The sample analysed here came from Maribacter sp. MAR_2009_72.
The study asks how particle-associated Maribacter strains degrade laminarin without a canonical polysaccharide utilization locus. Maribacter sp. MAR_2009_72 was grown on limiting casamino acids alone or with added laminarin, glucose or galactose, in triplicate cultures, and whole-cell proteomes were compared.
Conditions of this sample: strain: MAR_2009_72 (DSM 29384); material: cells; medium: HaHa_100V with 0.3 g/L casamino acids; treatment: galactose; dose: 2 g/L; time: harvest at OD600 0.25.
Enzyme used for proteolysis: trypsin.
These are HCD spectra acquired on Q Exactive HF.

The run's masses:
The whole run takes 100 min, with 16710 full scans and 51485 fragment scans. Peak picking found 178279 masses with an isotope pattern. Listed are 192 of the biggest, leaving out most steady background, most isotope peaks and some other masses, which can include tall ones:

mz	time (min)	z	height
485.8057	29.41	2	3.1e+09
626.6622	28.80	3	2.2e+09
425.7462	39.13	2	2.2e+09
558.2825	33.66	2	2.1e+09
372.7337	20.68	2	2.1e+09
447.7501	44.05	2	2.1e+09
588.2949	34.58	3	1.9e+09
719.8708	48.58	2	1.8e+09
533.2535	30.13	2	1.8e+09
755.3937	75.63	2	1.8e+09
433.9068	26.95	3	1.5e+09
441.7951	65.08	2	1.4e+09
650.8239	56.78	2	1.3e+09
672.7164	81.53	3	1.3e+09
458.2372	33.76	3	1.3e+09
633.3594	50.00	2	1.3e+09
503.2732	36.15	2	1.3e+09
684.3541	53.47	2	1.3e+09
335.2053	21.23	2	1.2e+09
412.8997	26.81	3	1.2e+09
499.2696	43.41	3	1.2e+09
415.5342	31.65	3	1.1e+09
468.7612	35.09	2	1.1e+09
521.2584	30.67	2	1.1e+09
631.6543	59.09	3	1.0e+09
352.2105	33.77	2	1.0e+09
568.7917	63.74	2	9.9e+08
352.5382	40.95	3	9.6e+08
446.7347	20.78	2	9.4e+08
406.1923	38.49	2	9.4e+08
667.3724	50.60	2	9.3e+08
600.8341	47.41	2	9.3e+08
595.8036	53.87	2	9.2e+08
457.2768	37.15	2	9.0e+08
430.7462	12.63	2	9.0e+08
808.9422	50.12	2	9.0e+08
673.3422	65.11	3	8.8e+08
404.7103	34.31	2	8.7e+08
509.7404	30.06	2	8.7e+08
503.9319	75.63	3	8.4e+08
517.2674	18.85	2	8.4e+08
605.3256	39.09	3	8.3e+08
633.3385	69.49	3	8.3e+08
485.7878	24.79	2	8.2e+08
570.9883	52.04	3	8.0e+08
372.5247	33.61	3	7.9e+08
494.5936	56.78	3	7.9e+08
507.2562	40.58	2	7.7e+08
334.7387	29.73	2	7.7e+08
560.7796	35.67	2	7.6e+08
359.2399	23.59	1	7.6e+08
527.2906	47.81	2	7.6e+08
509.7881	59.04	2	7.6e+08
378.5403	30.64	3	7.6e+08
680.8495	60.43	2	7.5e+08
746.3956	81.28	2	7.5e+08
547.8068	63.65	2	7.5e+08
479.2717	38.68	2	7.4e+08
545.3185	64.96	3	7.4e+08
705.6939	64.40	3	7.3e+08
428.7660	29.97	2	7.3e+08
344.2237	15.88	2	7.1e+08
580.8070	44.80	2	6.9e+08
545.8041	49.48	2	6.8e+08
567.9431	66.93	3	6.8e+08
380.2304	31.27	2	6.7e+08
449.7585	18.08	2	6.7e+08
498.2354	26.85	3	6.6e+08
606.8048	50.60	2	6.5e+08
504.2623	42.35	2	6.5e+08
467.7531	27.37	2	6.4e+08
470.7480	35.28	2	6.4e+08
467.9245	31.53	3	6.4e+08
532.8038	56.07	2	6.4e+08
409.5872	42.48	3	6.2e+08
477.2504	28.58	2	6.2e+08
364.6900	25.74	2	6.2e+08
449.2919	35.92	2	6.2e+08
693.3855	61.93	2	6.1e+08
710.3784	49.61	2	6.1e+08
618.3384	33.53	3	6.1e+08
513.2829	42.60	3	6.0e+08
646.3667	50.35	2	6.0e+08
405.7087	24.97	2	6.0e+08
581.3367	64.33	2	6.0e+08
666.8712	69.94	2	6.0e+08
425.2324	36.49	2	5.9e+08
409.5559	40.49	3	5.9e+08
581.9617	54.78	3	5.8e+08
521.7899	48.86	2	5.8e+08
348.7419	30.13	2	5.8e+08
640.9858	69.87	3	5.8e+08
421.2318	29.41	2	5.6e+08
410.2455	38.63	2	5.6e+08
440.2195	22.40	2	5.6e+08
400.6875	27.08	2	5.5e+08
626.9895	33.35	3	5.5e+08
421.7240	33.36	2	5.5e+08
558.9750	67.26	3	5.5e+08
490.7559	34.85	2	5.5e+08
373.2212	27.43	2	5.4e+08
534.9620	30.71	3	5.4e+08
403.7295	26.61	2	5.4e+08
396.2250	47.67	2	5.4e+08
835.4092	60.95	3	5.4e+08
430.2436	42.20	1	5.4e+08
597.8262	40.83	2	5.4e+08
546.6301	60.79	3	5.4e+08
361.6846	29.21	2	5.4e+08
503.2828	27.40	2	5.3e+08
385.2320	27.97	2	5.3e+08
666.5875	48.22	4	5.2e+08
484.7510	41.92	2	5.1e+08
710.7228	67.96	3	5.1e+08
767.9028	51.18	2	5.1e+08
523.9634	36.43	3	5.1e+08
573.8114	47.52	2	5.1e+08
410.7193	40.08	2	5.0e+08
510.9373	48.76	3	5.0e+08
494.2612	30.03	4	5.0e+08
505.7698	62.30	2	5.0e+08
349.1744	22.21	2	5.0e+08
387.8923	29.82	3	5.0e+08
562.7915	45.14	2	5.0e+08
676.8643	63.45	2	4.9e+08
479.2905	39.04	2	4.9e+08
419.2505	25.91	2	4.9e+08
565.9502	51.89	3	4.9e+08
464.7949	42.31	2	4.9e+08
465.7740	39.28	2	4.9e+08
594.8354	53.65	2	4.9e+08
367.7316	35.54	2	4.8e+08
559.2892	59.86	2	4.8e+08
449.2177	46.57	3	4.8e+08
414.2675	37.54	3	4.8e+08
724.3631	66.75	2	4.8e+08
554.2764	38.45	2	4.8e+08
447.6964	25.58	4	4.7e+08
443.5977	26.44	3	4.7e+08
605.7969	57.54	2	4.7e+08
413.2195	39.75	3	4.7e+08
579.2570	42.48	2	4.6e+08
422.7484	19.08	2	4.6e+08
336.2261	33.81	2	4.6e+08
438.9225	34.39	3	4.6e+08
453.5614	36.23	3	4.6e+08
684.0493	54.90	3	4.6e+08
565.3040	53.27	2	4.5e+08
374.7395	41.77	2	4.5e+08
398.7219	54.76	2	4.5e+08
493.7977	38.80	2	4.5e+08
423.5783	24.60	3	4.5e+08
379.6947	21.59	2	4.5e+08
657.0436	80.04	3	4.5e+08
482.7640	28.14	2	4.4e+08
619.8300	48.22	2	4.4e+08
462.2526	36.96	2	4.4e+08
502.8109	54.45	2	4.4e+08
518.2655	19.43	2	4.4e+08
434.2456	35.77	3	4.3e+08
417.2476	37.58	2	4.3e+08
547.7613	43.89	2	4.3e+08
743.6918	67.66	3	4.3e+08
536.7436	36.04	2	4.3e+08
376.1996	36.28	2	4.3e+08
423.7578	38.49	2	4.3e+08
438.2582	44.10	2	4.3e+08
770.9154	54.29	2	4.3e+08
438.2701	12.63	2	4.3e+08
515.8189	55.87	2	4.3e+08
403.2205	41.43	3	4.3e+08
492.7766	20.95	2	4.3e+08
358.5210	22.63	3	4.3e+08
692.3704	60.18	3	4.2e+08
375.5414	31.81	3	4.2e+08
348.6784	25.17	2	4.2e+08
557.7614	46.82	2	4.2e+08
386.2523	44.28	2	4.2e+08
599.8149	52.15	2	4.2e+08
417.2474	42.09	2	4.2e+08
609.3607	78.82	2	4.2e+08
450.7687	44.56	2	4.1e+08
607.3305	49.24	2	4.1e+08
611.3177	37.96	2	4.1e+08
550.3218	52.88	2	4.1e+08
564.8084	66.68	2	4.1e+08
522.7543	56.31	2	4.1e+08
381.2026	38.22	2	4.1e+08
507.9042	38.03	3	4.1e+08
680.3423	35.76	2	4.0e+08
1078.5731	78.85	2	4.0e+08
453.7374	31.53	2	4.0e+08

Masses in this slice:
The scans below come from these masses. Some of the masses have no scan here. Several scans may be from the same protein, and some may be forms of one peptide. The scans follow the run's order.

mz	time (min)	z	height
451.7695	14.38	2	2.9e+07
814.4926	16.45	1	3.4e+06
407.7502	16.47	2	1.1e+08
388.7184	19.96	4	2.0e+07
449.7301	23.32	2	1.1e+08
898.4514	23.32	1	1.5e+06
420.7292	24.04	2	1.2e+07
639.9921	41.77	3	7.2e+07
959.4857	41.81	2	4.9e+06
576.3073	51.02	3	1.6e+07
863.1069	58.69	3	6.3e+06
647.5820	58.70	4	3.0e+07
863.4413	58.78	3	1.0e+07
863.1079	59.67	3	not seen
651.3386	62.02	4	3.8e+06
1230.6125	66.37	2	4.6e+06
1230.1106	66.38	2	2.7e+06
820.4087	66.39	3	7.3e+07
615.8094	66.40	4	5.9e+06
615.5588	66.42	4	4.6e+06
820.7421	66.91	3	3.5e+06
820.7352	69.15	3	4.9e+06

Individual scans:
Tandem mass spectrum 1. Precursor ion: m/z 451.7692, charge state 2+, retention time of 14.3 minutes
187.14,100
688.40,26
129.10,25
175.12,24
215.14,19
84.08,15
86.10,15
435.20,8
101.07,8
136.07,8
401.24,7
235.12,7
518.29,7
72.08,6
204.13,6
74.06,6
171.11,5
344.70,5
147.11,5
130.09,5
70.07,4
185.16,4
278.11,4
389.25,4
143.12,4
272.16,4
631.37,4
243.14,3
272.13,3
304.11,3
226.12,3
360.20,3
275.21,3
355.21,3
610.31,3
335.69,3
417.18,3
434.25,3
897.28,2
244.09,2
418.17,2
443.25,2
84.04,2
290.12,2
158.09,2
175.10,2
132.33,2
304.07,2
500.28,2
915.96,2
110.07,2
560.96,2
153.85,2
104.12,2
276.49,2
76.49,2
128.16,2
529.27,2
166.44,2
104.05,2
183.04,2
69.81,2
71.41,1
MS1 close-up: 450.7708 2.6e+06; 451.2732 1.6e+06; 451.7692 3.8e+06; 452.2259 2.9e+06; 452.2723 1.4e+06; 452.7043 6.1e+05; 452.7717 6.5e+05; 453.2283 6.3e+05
Fragment annotation: y1 147.11, y2 275.21, y3 389.25, y4 518.29, y5 631.37, y6 688.40, y6^2 344.70, y7^2 401.24, b2 215.14, b3 272.16, y1-18 129.10, y1-17 130.09, y4-18 500.28, a1 74.06, a2 187.14, internal LG-28 143.12, internal LG 171.11, internal NK 243.14, internal EN 244.09, imm. E-18 84.04, imm. K-17 84.08, imm. L/I 86.10
Rank 1: TLGIENKK
Reliability: 0.70
Also possible: TLGLENKK (0.25)
Leucine and isoleucine cannot be told apart here.
From: Large ribosomal subunit protein uL4 (rplD, A0A1H4N940, Maribacter dokdonensis)

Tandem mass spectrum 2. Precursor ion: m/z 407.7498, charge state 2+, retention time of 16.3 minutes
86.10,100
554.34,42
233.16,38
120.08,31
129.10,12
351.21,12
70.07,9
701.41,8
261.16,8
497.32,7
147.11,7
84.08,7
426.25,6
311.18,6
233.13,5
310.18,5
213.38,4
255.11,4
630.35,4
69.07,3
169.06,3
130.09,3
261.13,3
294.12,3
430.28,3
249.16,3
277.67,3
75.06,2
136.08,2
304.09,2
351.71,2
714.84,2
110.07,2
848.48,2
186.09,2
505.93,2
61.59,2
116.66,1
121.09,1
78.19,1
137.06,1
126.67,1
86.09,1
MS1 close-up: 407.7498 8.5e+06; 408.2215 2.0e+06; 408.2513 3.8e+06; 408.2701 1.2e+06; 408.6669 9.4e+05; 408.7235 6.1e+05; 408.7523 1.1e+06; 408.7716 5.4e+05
Fragment annotation: y1 147.11, y4 497.32, y4^2 249.16, y5 554.34, y5^2 277.67, y6 701.41, y6^2 351.21, b2 261.16, y1-18 129.10, y1-17 130.09, a2 233.16, internal GPR 311.18, imm. P 70.07, imm. K-17 84.08, imm. L/I 86.10, imm. F 120.08, imm. F iso1 121.09
Rank 1: IFGPRPK
Reliability: 0.85
Also possible: something else (0.15)
From: Large ribosomal subunit protein uL4 (rplD, A0A1H4N940, Maribacter dokdonensis)

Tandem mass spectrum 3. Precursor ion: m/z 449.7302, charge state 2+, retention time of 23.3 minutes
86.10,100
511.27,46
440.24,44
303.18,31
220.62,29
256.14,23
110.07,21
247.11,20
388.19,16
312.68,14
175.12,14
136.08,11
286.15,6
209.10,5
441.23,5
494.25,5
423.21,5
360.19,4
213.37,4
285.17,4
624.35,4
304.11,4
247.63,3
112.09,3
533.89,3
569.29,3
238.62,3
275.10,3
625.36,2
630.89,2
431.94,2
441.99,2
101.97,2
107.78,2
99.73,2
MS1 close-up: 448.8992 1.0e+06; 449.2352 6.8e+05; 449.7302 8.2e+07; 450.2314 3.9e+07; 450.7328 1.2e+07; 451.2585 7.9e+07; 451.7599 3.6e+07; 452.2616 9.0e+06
Fragment annotation: y1 175.12, y2 303.18, y3 440.24, y4 511.27, y4^2 256.14, y5 624.35, y5^2 312.68, b2 275.10, b3 388.19, y2-18 285.17, y2-17 286.15, y3-17 423.21, y4-17 494.25, y4-17^2 247.63, a2 247.11, a3 360.19, internal AH 209.10, imm. L/I 86.10, imm. H 110.07, imm. R-17 112.09, imm. Y 136.08
Rank 1: [Gln->pyro-Glu]-QYLAHQR
Reliability: 0.99
From: Large ribosomal subunit protein uL4 (rplD, A0A1H4N940, Maribacter dokdonensis)

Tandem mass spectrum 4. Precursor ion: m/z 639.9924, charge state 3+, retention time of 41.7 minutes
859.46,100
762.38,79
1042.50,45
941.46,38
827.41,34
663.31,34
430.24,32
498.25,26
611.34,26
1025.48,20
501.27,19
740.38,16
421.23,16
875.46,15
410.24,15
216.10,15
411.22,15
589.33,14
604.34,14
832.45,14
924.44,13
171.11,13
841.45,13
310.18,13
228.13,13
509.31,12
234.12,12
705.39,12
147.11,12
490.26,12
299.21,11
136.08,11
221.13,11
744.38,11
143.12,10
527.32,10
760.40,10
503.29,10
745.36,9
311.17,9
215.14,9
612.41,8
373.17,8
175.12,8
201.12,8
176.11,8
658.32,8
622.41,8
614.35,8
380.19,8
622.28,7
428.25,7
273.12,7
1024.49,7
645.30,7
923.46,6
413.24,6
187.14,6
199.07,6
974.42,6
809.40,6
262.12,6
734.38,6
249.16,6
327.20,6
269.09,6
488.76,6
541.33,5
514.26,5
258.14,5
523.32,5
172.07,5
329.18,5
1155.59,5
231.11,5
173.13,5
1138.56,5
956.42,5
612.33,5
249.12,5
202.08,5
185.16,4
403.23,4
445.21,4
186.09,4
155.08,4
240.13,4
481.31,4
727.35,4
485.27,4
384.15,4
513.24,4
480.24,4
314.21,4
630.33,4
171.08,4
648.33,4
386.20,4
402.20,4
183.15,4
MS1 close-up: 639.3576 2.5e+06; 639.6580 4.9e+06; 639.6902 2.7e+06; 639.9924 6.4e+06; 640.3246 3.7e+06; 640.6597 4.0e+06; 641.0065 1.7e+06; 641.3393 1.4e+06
Fragment annotation: y1 147.11, y2 310.18, y3 411.22, y4 498.25, y5 611.34, y6 740.38, y7 827.41, y8 941.46, y9 1042.50, y10 1155.59, b2 262.12, b6 663.31, b7 762.38, b8 875.46, b9^2 488.76, y4-18 480.24, y7-18 809.40, y8-17 924.44, y9-18 1024.49, y9-17 1025.48, y9-17^2 513.24, y10-17 1138.56, y13-17^2 727.35, b6-18 645.30, a2 234.12, a7 734.38, internal LS-28 173.13, internal IT-28 187.14, internal LS 201.12, internal NS 202.08, internal IT 215.14, internal TN 216.10, internal ITN-18 311.17, internal VIT 314.21, internal ITN 329.18, internal GSEV 373.17, internal KGSE 402.20, internal VITN 428.25, imm. Y 136.08
Rank 1: NFKGSEVITNSELSTYK at M+1
Reliability: 0.99
From: Large ribosomal subunit protein uL4 (rplD, A0A1H4N940, Maribacter dokdonensis)

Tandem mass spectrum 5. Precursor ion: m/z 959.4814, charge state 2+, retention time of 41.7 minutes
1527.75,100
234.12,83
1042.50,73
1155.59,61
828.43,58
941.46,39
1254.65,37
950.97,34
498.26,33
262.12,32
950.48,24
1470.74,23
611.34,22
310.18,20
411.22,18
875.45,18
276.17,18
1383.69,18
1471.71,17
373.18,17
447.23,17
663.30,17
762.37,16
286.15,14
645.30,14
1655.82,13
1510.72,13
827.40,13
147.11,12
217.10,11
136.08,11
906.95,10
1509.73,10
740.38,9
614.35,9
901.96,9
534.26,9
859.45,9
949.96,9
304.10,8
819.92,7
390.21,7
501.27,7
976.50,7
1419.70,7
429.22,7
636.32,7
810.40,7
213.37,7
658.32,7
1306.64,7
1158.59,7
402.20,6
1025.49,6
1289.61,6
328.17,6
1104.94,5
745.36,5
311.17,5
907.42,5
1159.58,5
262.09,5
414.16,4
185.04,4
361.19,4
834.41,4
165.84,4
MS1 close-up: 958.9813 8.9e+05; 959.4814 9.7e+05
Fragment annotation: y1 147.11, y2 310.18, y3 411.22, y4 498.26, y5 611.34, y6 740.38, y7 827.40, y8 941.46, y9 1042.50, y10 1155.59, y11 1254.65, y12 1383.69, y13 1470.74, y14 1527.75, y15 1655.82, y15^2 828.43, y16^2 901.96, b2 262.12, b3 390.21, b4 447.23, b5 534.26, b6 663.30, b7 762.37, b8 875.45, b9 976.50, b12 1306.64, b13 1419.70, y9-17 1025.49, y14-18 1509.73, y14-17 1510.72, y15-17^2 819.92, b3-17 373.18, b4-18 429.22, b6-18 645.30, b7-17 745.36, b11-18 1159.58, b12-17 1289.61, a2 234.12, parent-18^2 949.96, parent-17^2 950.48, internal FK 276.17, internal KGSE 402.20, imm. Y 136.08
Rank 1: NFKGSEVITNSELSTYK at M+1
Reliability: 0.99
From: Large ribosomal subunit protein uL4 (rplD, A0A1H4N940, Maribacter dokdonensis)

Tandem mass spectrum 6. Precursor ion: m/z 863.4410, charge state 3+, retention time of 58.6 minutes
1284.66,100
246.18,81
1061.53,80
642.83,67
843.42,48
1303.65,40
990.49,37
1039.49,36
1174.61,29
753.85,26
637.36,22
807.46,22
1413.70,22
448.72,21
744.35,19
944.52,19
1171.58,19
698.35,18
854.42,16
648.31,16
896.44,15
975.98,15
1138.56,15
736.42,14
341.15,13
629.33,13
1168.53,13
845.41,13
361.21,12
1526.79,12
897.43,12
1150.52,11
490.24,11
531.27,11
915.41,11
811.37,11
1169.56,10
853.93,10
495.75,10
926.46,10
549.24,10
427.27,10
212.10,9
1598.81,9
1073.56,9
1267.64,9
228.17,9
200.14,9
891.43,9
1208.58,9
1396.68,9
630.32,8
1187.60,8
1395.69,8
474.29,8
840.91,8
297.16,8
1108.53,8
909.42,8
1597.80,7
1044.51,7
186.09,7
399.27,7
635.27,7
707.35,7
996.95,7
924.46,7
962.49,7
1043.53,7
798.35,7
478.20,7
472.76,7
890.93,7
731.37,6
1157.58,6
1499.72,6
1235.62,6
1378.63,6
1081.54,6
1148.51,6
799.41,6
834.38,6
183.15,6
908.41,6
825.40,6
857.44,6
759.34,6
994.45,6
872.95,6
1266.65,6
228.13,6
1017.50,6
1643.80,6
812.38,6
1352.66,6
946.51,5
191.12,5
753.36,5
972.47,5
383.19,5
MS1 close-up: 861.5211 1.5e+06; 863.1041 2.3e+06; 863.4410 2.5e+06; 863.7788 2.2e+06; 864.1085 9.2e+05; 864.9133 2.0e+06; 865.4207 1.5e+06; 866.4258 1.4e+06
Fragment annotation: y2 246.18, y3 361.21, y4 474.29, y5 637.36, y6 736.42, y7 807.46, y8 944.52, y8^2 472.76, y9 1073.56, y10 1187.60, y11 1284.66, y11^2 642.83, y12 1413.70, y12^2 707.35, y13 1526.79, y14 1597.80, y14^2 799.41, y15^2 872.95, b2 200.14, b4 427.27, b6 629.33, b7 744.35, b8 843.42, b9 990.49, b9^2 495.75, b10 1061.53, b10^2 531.27, b11 1174.61, b12 1303.65, b15 1643.80, b16^2 890.93, b17^2 926.46, b18^2 975.98, b21^2 1171.58, y2-18 228.17, y11-18 1266.65, y11-17 1267.64, y12-18 1395.69, y12-17 1396.68, y12-18^2 698.35, b3-17 297.16, b9-18 972.47, b10-18 1043.53, b10-17 1044.51, b11-17 1157.58, a4 399.27, parent-17^3 857.44, internal AN 186.09, internal PN 212.10, internal NL 228.13, internal EPN 341.15, internal PNEH 478.20, internal PNEHA 549.24, internal PNEHAV 648.31, b16^2 iso1 891.43, y14 iso1 1598.81
Rank 1: KANLSDDVFAIEPNEHAVYLDVK at M+1
Reliability: 0.99
From: Large ribosomal subunit protein uL4 (rplD, A0A1H4N940, Maribacter dokdonensis)

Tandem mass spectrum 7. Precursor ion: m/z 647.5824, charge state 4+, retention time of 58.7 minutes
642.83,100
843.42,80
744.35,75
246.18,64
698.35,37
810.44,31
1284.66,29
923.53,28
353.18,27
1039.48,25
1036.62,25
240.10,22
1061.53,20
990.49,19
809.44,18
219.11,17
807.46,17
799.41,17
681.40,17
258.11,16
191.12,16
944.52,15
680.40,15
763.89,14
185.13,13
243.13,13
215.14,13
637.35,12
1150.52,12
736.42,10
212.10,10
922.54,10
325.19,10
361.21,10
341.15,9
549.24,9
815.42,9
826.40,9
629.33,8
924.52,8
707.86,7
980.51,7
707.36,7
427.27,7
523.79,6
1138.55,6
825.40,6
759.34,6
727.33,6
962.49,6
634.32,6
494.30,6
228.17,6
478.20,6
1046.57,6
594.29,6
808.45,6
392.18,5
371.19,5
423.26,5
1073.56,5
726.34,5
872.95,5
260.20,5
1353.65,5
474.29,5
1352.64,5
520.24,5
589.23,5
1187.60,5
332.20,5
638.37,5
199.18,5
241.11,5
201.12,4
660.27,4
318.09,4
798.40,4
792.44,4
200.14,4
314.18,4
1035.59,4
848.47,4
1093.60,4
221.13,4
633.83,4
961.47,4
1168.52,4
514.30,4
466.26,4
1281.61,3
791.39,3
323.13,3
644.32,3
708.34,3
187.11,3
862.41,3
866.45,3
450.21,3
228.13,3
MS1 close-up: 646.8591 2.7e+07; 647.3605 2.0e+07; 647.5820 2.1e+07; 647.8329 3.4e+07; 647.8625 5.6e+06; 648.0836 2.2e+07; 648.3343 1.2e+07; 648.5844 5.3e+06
Fragment annotation: y2 246.18, y3 361.21, y4 474.29, y5 637.35, y6 736.42, y7 807.46, y8 944.52, y9 1073.56, y10 1187.60, y11 1284.66, y11^2 642.83, y12^2 707.36, y13^2 763.89, y14^2 799.41, y15^2 872.95, b2 200.14, b3 314.18, b4 427.27, b5 514.30, b6 629.33, b7 744.35, b8 843.42, b9 990.49, b10 1061.53, b16^3 594.29, y2-18 228.17, y11-18^2 633.83, y11-17^2 634.32, y12-18^2 698.35, b7-18 726.34, b7-17 727.33, b8-18 825.40, b8-17 826.40, a8 815.42, a9 962.49, internal AI 185.13, internal FA-28 191.12, internal LS 201.12, internal PN 212.10, internal IE-28 215.14, internal FA 219.11, internal NL 228.13, internal IE 243.13, internal SDD 318.09, internal EPN-18 323.13, internal FAI 332.20, internal EPN 341.15, internal YLD 392.18, internal PNEH 478.20, internal PNEHA 549.24, y12^2 iso1 707.86
Rank 1: KANLSDDVFAIEPNEHAVYLDVK
Reliability: 0.99
From: Large ribosomal subunit protein uL4 (rplD, A0A1H4N940, Maribacter dokdonensis)

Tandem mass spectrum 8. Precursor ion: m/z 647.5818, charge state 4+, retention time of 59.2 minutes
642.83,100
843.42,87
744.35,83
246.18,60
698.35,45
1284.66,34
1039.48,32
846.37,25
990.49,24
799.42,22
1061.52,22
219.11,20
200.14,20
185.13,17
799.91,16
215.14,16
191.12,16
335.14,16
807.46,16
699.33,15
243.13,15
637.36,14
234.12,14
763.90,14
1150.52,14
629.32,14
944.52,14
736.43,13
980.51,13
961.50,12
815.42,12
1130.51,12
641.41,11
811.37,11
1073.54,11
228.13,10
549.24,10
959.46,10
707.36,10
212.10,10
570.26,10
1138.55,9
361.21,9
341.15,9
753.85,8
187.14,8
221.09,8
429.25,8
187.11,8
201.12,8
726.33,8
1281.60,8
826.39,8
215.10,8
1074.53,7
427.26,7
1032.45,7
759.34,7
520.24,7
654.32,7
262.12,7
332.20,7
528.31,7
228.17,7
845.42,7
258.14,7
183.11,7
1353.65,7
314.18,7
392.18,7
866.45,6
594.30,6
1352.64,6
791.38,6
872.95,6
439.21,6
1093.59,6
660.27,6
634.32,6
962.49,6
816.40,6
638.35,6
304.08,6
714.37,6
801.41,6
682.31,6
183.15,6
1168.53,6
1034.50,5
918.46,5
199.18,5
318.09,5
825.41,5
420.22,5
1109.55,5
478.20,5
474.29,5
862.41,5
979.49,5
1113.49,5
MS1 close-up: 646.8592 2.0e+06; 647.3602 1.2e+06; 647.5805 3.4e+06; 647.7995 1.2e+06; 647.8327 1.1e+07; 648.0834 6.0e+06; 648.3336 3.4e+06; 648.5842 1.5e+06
Same precursor as scan 7. Shared peaks include that scan's y7, y8, y11, y11^2, y12^2, y13^2, y14^2 and y15^2.
Fragment annotation: y2 246.18, y3 361.21, y4 474.29, y5 637.36, y6 736.43, y7 807.46, y8 944.52, y10^2 594.30, y11 1284.66, y11^2 642.83, y12^2 707.36, y13^2 763.90, y14^2 799.42, y15^2 872.95, b2 200.14, b3 314.18, b4 427.26, b6 629.32, b7 744.35, b8 843.42, b9 990.49, b10 1061.52, y2-18 228.17, y11-17^2 634.32, y12-18^2 698.35, b2-17 183.11, b7-18 726.33, b8-18 825.41, b8-17 826.39, a9 962.49, internal AI 185.13, internal DV-28 187.11, internal FA-28 191.12, internal LS 201.12, internal PN 212.10, internal DV 215.10, internal IE-28 215.14, internal FA 219.11, internal NL 228.13, internal IE 243.13, internal SDD 318.09, internal FAI 332.20, internal EPN 341.15, internal YLD 392.18, internal PNEH 478.20, internal PNEHA 549.24
Rank 1: KANLSDDVFAIEPNEHAVYLDVK
Reliability: 0.99
From: Large ribosomal subunit protein uL4 (rplD, A0A1H4N940, Maribacter dokdonensis)

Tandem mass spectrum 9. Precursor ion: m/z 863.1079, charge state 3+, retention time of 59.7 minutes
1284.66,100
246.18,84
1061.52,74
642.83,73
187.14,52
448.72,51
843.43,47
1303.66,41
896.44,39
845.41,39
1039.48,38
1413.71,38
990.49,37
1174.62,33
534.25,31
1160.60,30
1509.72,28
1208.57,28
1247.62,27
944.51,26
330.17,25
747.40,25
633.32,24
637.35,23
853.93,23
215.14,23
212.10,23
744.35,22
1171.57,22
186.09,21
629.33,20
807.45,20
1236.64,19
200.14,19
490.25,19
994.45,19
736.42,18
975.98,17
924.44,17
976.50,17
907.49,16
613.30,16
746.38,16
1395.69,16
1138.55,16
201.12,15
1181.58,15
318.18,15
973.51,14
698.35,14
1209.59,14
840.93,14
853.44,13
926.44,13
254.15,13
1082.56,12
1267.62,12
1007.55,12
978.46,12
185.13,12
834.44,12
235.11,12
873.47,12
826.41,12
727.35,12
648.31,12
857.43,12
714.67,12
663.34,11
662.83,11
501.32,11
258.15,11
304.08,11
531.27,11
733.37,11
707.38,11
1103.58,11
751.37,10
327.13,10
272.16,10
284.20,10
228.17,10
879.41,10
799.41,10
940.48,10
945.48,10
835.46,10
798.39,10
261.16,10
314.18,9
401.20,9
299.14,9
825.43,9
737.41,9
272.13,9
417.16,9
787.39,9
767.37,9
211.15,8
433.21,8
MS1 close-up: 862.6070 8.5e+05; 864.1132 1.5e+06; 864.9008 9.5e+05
Same neutral mass as scan 7, in a different charge state. The peaks in common include scan 7's y2, y5, y6, y7, y8, y11, y11^2 and y14^2.
Fragment annotation: y2 246.18, y5 637.35, y6 736.42, y7 807.45, y8 944.51, y11 1284.66, y11^2 642.83, y12 1413.71, y14^2 799.41, b2 200.14, b3 314.18, b6 629.33, b7 744.35, b8 843.43, b9 990.49, b10 1061.52, b10^2 531.27, b11 1174.62, b12 1303.66, b17^2 926.44, b18^2 975.98, b21^2 1171.57, y2-18 228.17, y11-17 1267.62, y12-18 1395.69, y12-18^2 698.35, parent-17^3 857.43, internal AI 185.13, internal AN 186.09, internal LS 201.12, internal PN 212.10, internal VFA 318.18, internal SDDV 417.16, internal PNEHAV 648.31
Rank 1: KANLSDDVFAIEPNEHAVYLDVK
Reliability: 0.99
From: Large ribosomal subunit protein uL4 (rplD, A0A1H4N940, Maribacter dokdonensis)

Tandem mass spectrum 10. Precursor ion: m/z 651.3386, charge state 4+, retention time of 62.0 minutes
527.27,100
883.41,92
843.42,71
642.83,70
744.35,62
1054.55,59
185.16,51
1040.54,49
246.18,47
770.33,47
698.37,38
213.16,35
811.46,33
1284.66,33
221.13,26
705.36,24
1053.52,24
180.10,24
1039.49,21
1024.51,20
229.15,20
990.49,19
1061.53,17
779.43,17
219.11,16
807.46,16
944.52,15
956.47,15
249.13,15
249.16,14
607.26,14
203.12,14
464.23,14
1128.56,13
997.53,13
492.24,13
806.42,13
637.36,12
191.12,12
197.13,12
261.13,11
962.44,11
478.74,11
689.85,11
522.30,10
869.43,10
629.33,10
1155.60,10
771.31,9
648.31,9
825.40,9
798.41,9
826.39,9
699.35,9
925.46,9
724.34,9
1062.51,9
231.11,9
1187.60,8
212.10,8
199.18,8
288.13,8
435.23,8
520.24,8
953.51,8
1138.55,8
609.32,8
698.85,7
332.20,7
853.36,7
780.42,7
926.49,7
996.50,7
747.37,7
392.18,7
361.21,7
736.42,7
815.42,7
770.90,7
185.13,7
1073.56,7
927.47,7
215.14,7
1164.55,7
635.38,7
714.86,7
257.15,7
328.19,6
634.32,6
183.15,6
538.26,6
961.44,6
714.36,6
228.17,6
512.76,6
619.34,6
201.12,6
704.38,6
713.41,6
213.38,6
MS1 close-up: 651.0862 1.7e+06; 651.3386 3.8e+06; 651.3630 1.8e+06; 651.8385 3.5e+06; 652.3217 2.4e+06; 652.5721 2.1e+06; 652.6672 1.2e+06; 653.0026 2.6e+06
Fragment annotation: y2 246.18, y3 361.21, y5 637.36, y6 736.42, y7 807.46, y8 944.52, y9 1073.56, y10 1187.60, y11 1284.66, y11^2 642.83, y12^2 714.36, y13^2 770.90, y2-18 228.17, y2-17 229.15, y5-18 619.34, y11-17^2 634.32, y12-18^2 705.36, b17-17^2 925.46, y12^2 iso1 714.86
Rank 1: KAE[Methyl]LSDTVFGIE[Methyl]PNEHAVYLDVK
Reliability: 0.40
Also possible: KAELSD[Methyl]TVFGIE[Methyl]PNEHAVYLDVK (0.10); something else (0.50)
Positional isomers that this scan does not fully resolve.
From: a variant or close relative of Large ribosomal subunit protein uL4 (rplD, A0A1H4N940, Maribacter dokdonensis), if the peptide is right

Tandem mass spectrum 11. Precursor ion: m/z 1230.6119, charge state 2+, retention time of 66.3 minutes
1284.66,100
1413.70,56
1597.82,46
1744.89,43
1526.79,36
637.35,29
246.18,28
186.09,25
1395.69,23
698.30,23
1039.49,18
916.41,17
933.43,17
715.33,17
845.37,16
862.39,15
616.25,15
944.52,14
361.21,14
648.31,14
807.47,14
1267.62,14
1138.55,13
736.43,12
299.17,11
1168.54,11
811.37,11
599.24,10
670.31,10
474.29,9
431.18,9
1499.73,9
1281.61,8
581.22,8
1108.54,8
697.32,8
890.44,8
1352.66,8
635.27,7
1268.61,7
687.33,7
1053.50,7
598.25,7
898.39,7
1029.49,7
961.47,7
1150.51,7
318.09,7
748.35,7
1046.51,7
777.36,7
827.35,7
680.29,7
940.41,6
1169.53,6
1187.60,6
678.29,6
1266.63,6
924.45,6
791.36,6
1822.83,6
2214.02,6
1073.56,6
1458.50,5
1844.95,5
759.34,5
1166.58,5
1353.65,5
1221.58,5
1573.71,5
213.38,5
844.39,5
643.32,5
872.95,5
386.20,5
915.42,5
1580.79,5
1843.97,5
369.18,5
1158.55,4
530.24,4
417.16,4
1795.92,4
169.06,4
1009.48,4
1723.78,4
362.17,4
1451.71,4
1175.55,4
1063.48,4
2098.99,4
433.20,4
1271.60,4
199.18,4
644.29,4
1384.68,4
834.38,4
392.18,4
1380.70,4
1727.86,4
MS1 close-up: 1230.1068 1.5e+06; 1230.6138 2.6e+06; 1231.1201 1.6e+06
Fragment annotation: y2 246.18, y3 361.21, y4 474.29, y5 637.35, y6 736.43, y7 807.47, y8 944.52, y9 1073.56, y10 1187.60, y11 1284.66, y12 1413.70, y13 1526.79, y14 1597.82, y15 1744.89, y15^2 872.95, y16 1843.97, b2 186.09, b3 299.17, b4 386.20, b6 616.25, b7 715.33, b8 862.39, b9 933.43, b10 1046.51, b11 1175.55, b16 1723.78, b17 1822.83, b19 2098.99, b20 2214.02, y11-18 1266.63, y11-17 1267.62, y12-18 1395.69, y14-17 1580.79, y15-17 1727.86, b2-17 169.06, b4-17 369.18, b6-18 598.25, b6-17 599.24, b7-18 697.32, b7-17 698.30, b8-18 844.39, b8-17 845.37, b9-18 915.42, b9-17 916.41, b10-17 1029.49, b11-17 1158.55, a7 687.33, parent-17^2 1221.58, internal SDD 318.09, internal DVF 362.17, internal YLD 392.18, internal SDDV 417.16, internal LSDD 431.18, internal PNEHAV 648.31
Rank 1: ANLSDDVFAIEPNEHAVYLDVK at M+1
Reliability: 0.99
From: Large ribosomal subunit protein uL4 (rplD, A0A1H4N940, Maribacter dokdonensis)

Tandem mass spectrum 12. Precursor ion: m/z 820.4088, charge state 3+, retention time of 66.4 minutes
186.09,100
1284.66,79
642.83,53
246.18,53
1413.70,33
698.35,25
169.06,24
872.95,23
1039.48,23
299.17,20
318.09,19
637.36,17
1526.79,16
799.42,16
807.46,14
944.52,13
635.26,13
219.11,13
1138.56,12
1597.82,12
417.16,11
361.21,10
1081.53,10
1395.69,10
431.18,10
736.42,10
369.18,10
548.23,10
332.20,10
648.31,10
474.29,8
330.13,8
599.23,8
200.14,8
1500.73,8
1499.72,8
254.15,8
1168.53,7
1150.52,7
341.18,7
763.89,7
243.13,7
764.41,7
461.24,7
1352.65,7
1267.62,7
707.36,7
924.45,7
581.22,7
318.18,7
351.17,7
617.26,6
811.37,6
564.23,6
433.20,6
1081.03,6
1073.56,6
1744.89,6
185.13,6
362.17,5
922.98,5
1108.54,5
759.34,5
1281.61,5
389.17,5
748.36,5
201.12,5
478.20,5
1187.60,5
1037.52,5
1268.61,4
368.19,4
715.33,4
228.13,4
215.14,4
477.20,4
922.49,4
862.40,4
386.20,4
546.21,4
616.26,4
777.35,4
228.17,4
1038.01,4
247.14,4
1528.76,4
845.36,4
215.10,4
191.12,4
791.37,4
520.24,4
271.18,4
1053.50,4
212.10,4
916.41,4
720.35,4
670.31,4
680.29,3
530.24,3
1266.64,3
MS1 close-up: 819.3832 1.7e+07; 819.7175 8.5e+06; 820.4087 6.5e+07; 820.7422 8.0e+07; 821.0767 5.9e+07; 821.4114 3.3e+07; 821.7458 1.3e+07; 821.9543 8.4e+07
Compared with scan 8, the neutral mass is about 128.09 Da lighter. Shared peaks include that scan's y7, y8, y11, y11^2, y12^2, y13^2, y14^2 and y15^2. Moved by the same mass: that scan's b3 to 186.09 (b2 here), b4 to 299.17 (b3 here), b7 to 616.26 (b6 here), b8 to 715.33 (b7 here), b9 to 862.40 (b8 here).
Fragment annotation: y2 246.18, y3 361.21, y4 474.29, y5 637.36, y6 736.42, y7 807.46, y8 944.52, y9 1073.56, y10 1187.60, y11 1284.66, y11^2 642.83, y12 1413.70, y12^2 707.36, y13 1526.79, y13^2 763.89, y14 1597.82, y14^2 799.42, y15 1744.89, y15^2 872.95, y16^2 922.49, y18^2 1037.52, y19^2 1081.03, b2 186.09, b3 299.17, b4 386.20, b6 616.26, b7 715.33, b8 862.40, y2-18 228.17, y11-18 1266.64, y11-17 1267.62, y12-18 1395.69, y12-18^2 698.35, b2-17 169.06, b4-18 368.19, b4-17 369.18, b6-17 599.23, b8-17 845.36, b9-17 916.41, a3 271.18, internal AI 185.13, internal FA-28 191.12, internal NL-28 200.14, internal LS 201.12, internal PN 212.10, internal DV 215.10, internal IE-28 215.14, internal FA 219.11, internal NL 228.13, internal IE 243.13, internal VF 247.14, internal SDD 318.09, internal VFA 318.18, internal DDV 330.13, internal FAI 332.20, internal DVF 362.17, internal SDDV 417.16, internal LSDD 431.18, internal FAIE 461.24, internal DDVF 477.20, internal PNEH 478.20, internal PNEHAV 648.31, y19^2 iso1 1081.53
Rank 1: ANLSDDVFAIEPNEHAVYLDVK
Reliability: 0.99
From: Large ribosomal subunit protein uL4 (rplD, A0A1H4N940, Maribacter dokdonensis)

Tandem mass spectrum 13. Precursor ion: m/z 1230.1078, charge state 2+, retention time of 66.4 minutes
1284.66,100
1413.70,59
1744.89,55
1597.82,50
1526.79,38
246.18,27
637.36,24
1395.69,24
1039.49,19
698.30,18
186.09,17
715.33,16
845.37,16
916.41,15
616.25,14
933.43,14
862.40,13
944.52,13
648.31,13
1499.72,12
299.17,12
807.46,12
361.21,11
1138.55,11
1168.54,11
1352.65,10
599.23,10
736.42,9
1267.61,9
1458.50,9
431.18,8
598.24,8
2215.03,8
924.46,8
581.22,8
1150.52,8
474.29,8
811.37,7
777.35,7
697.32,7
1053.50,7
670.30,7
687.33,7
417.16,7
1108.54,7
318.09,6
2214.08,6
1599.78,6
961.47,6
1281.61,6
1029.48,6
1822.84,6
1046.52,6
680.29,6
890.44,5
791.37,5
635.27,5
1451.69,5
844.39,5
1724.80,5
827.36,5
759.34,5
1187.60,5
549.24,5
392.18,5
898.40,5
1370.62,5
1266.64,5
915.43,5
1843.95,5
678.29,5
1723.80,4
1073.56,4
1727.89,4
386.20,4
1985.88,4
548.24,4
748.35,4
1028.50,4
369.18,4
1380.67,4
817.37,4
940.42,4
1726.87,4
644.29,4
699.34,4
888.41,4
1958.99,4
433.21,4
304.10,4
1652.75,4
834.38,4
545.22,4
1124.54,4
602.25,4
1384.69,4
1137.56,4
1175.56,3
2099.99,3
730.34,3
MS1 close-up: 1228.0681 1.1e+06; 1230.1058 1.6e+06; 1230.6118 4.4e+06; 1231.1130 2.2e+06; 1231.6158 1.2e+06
Same neutral mass as scan 12, at another charge and at about the same time. The peaks in common include scan 12's y8, y9, y10, y11, y12, y13, y14 and y15.
Fragment annotation: y2 246.18, y3 361.21, y4 474.29, y5 637.36, y6 736.42, y7 807.46, y8 944.52, y9 1073.56, y10 1187.60, y11 1284.66, y12 1413.70, y13 1526.79, y14 1597.82, y15 1744.89, y16 1843.95, y17 1958.99, y20^2 1137.56, b2 186.09, b3 299.17, b4 386.20, b6 616.25, b7 715.33, b8 862.40, b9 933.43, b10 1046.52, b11 1175.56, b15 1652.75, b16 1723.80, b17 1822.84, y11-18 1266.64, y12-18 1395.69, y15-18 1726.87, b4-17 369.18, b6-18 598.24, b6-17 599.23, b7-18 697.32, b7-17 698.30, b8-18 844.39, b8-17 845.37, b9-18 915.43, b9-17 916.41, b10-18 1028.50, b10-17 1029.48, a7 687.33, internal SDD 318.09, internal YLD 392.18, internal SDDV 417.16, internal LSDD 431.18, internal DVFA 433.21, internal PNEHA 549.24, internal PNEHAV 648.31, b16 iso1 1724.80
Rank 1: ANLSDDVFAIEPNEHAVYLDVK
Reliability: 0.99
From: Large ribosomal subunit protein uL4 (rplD, A0A1H4N940, Maribacter dokdonensis)

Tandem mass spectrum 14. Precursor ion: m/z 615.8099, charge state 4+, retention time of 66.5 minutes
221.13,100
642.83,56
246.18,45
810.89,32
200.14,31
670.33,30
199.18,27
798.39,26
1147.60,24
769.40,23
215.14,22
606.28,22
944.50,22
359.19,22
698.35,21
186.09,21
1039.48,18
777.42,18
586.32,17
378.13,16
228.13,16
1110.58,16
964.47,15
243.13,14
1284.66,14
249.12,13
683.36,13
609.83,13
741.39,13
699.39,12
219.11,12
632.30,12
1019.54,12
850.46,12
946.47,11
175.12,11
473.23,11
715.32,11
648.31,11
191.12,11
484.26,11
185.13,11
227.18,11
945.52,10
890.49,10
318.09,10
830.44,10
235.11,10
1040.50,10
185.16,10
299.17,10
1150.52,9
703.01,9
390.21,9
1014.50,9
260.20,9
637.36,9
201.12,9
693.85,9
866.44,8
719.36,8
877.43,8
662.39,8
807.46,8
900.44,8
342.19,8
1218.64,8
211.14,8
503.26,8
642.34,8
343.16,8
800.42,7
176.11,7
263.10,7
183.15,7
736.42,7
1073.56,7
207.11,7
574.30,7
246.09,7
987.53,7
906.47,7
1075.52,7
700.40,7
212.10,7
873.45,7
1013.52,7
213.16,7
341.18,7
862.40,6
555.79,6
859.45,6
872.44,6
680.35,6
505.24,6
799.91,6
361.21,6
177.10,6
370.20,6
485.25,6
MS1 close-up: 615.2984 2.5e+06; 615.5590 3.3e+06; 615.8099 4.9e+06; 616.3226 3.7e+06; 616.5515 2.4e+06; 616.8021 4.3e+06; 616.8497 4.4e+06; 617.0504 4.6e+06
Fragment annotation: y2 246.18, y3 361.21, y5 637.36, y6 736.42, y7 807.46, y9 1073.56, y11 1284.66, y11^2 642.83, b2 186.09, b3 299.17, b7 715.32, b8 862.40, y12-18^2 698.35
Rank 1: ANLSDDVFAIEPNEHAVYLDVK at M+1
Reliability: 0.99
From: Large ribosomal subunit protein uL4 (rplD, A0A1H4N940, Maribacter dokdonensis)

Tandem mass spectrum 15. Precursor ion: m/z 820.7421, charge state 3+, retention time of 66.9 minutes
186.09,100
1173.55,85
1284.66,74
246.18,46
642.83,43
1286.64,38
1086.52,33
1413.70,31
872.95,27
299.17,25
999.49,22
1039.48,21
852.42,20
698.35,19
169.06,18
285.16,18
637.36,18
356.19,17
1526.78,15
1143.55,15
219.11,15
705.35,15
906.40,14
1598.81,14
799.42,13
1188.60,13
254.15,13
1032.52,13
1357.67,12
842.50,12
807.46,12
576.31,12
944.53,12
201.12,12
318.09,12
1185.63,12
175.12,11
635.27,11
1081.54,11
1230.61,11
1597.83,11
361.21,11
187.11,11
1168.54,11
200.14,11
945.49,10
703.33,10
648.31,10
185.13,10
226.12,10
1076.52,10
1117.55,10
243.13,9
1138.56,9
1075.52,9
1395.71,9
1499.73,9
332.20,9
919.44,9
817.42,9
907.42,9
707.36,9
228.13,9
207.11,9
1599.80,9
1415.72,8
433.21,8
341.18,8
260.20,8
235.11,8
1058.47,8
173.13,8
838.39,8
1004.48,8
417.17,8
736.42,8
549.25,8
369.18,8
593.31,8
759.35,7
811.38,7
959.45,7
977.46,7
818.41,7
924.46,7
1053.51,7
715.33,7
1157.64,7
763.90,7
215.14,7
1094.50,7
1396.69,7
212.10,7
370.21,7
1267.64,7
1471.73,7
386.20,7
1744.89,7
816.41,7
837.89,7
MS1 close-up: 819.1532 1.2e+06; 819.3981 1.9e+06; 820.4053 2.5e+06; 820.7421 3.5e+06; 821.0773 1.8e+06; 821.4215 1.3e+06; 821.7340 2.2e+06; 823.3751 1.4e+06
Fragment annotation: y2 246.18, y3 361.21, y5 637.36, y6 736.42, y7 807.46, y11 1284.66, y11^2 642.83, y12 1413.70, y12^2 707.36, y13 1526.78, y13^2 763.90, y14 1597.83, y14^2 799.42, y15 1744.89, y15^2 872.95, b2 186.09, b3 299.17, b4 386.20, b7 715.33, y11-17 1267.64, y12-18 1395.71, y12-17 1396.69, y12-18^2 698.35, b2-17 169.06, b4-17 369.18, internal SDD 318.09, internal FAI 332.20, internal DVFA 433.21, internal PNEHAV 648.31
Rank 1: ANLSDDVFAIEPNEHAVYLDVK at M+1
Reliability: 0.99
From: Large ribosomal subunit protein uL4 (rplD, A0A1H4N940, Maribacter dokdonensis)

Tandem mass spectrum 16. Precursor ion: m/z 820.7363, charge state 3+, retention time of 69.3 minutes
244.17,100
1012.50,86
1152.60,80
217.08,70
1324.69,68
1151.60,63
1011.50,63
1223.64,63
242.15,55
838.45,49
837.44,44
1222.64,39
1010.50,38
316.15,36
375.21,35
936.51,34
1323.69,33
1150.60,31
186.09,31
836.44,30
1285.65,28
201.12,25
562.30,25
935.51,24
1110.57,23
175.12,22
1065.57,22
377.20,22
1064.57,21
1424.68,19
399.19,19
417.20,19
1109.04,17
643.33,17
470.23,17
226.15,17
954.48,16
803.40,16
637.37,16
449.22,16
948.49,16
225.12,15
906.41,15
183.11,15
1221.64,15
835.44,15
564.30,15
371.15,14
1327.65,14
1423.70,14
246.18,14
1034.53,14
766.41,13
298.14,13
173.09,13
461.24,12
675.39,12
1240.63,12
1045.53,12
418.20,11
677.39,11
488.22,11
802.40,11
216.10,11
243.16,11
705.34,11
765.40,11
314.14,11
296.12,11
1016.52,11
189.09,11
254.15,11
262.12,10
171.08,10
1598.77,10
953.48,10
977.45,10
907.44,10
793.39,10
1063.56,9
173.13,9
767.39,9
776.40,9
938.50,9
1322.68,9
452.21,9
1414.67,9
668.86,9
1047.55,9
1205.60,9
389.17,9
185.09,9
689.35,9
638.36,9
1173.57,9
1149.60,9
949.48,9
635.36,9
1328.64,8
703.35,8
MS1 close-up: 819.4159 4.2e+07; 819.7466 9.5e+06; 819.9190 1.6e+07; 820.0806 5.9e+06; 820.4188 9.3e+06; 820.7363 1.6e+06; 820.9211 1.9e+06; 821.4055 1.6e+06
Fragment annotation: -
Rank 1: no peptide assigned

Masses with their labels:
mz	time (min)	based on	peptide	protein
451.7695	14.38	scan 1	TLGIENKK (I or L uncertain)	rplD
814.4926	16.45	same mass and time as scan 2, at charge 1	IFGPRPK	rplD
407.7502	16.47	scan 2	IFGPRPK	rplD
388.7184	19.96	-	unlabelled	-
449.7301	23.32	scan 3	[Gln->pyro-Glu]-QYLAHQR	rplD
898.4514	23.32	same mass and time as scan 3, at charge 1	[Gln->pyro-Glu]-QYLAHQR	rplD
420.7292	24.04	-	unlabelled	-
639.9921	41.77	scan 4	NFKGSEVITNSELSTYK at M+1	rplD
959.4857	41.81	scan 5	NFKGSEVITNSELSTYK at M+1	rplD
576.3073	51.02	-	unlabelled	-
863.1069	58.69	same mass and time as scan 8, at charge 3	KANLSDDVFAIEPNEHAVYLDVK	rplD
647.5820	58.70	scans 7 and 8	KANLSDDVFAIEPNEHAVYLDVK	rplD
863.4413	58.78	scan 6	KANLSDDVFAIEPNEHAVYLDVK at M+1	rplD
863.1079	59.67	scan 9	KANLSDDVFAIEPNEHAVYLDVK	rplD
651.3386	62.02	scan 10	KAE[Methyl]LSDTVFGIE[Methyl]PNEHAVYLDVK (only a guess)	a variant or close relative of rplD, if the peptide is right
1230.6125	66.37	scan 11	ANLSDDVFAIEPNEHAVYLDVK at M+1	rplD
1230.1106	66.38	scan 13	ANLSDDVFAIEPNEHAVYLDVK	rplD
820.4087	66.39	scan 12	ANLSDDVFAIEPNEHAVYLDVK	rplD
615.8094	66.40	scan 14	ANLSDDVFAIEPNEHAVYLDVK at M+1	rplD
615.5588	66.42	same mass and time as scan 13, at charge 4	ANLSDDVFAIEPNEHAVYLDVK	rplD
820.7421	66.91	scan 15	ANLSDDVFAIEPNEHAVYLDVK at M+1	rplD
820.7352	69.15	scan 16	unlabelled	-

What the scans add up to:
- Scans 1, 2, 3, 4, 5, 6, 7, 8, 9, 11, 12, 13, 14 and 15: 6 peptides of Large ribosomal subunit protein uL4 (rplD, A0A1H4N940, Maribacter dokdonensis). These scans cover residues 16-45, 89-95, 145-152 and 170-186 of its 210 residues. Scan 10 may belong here too.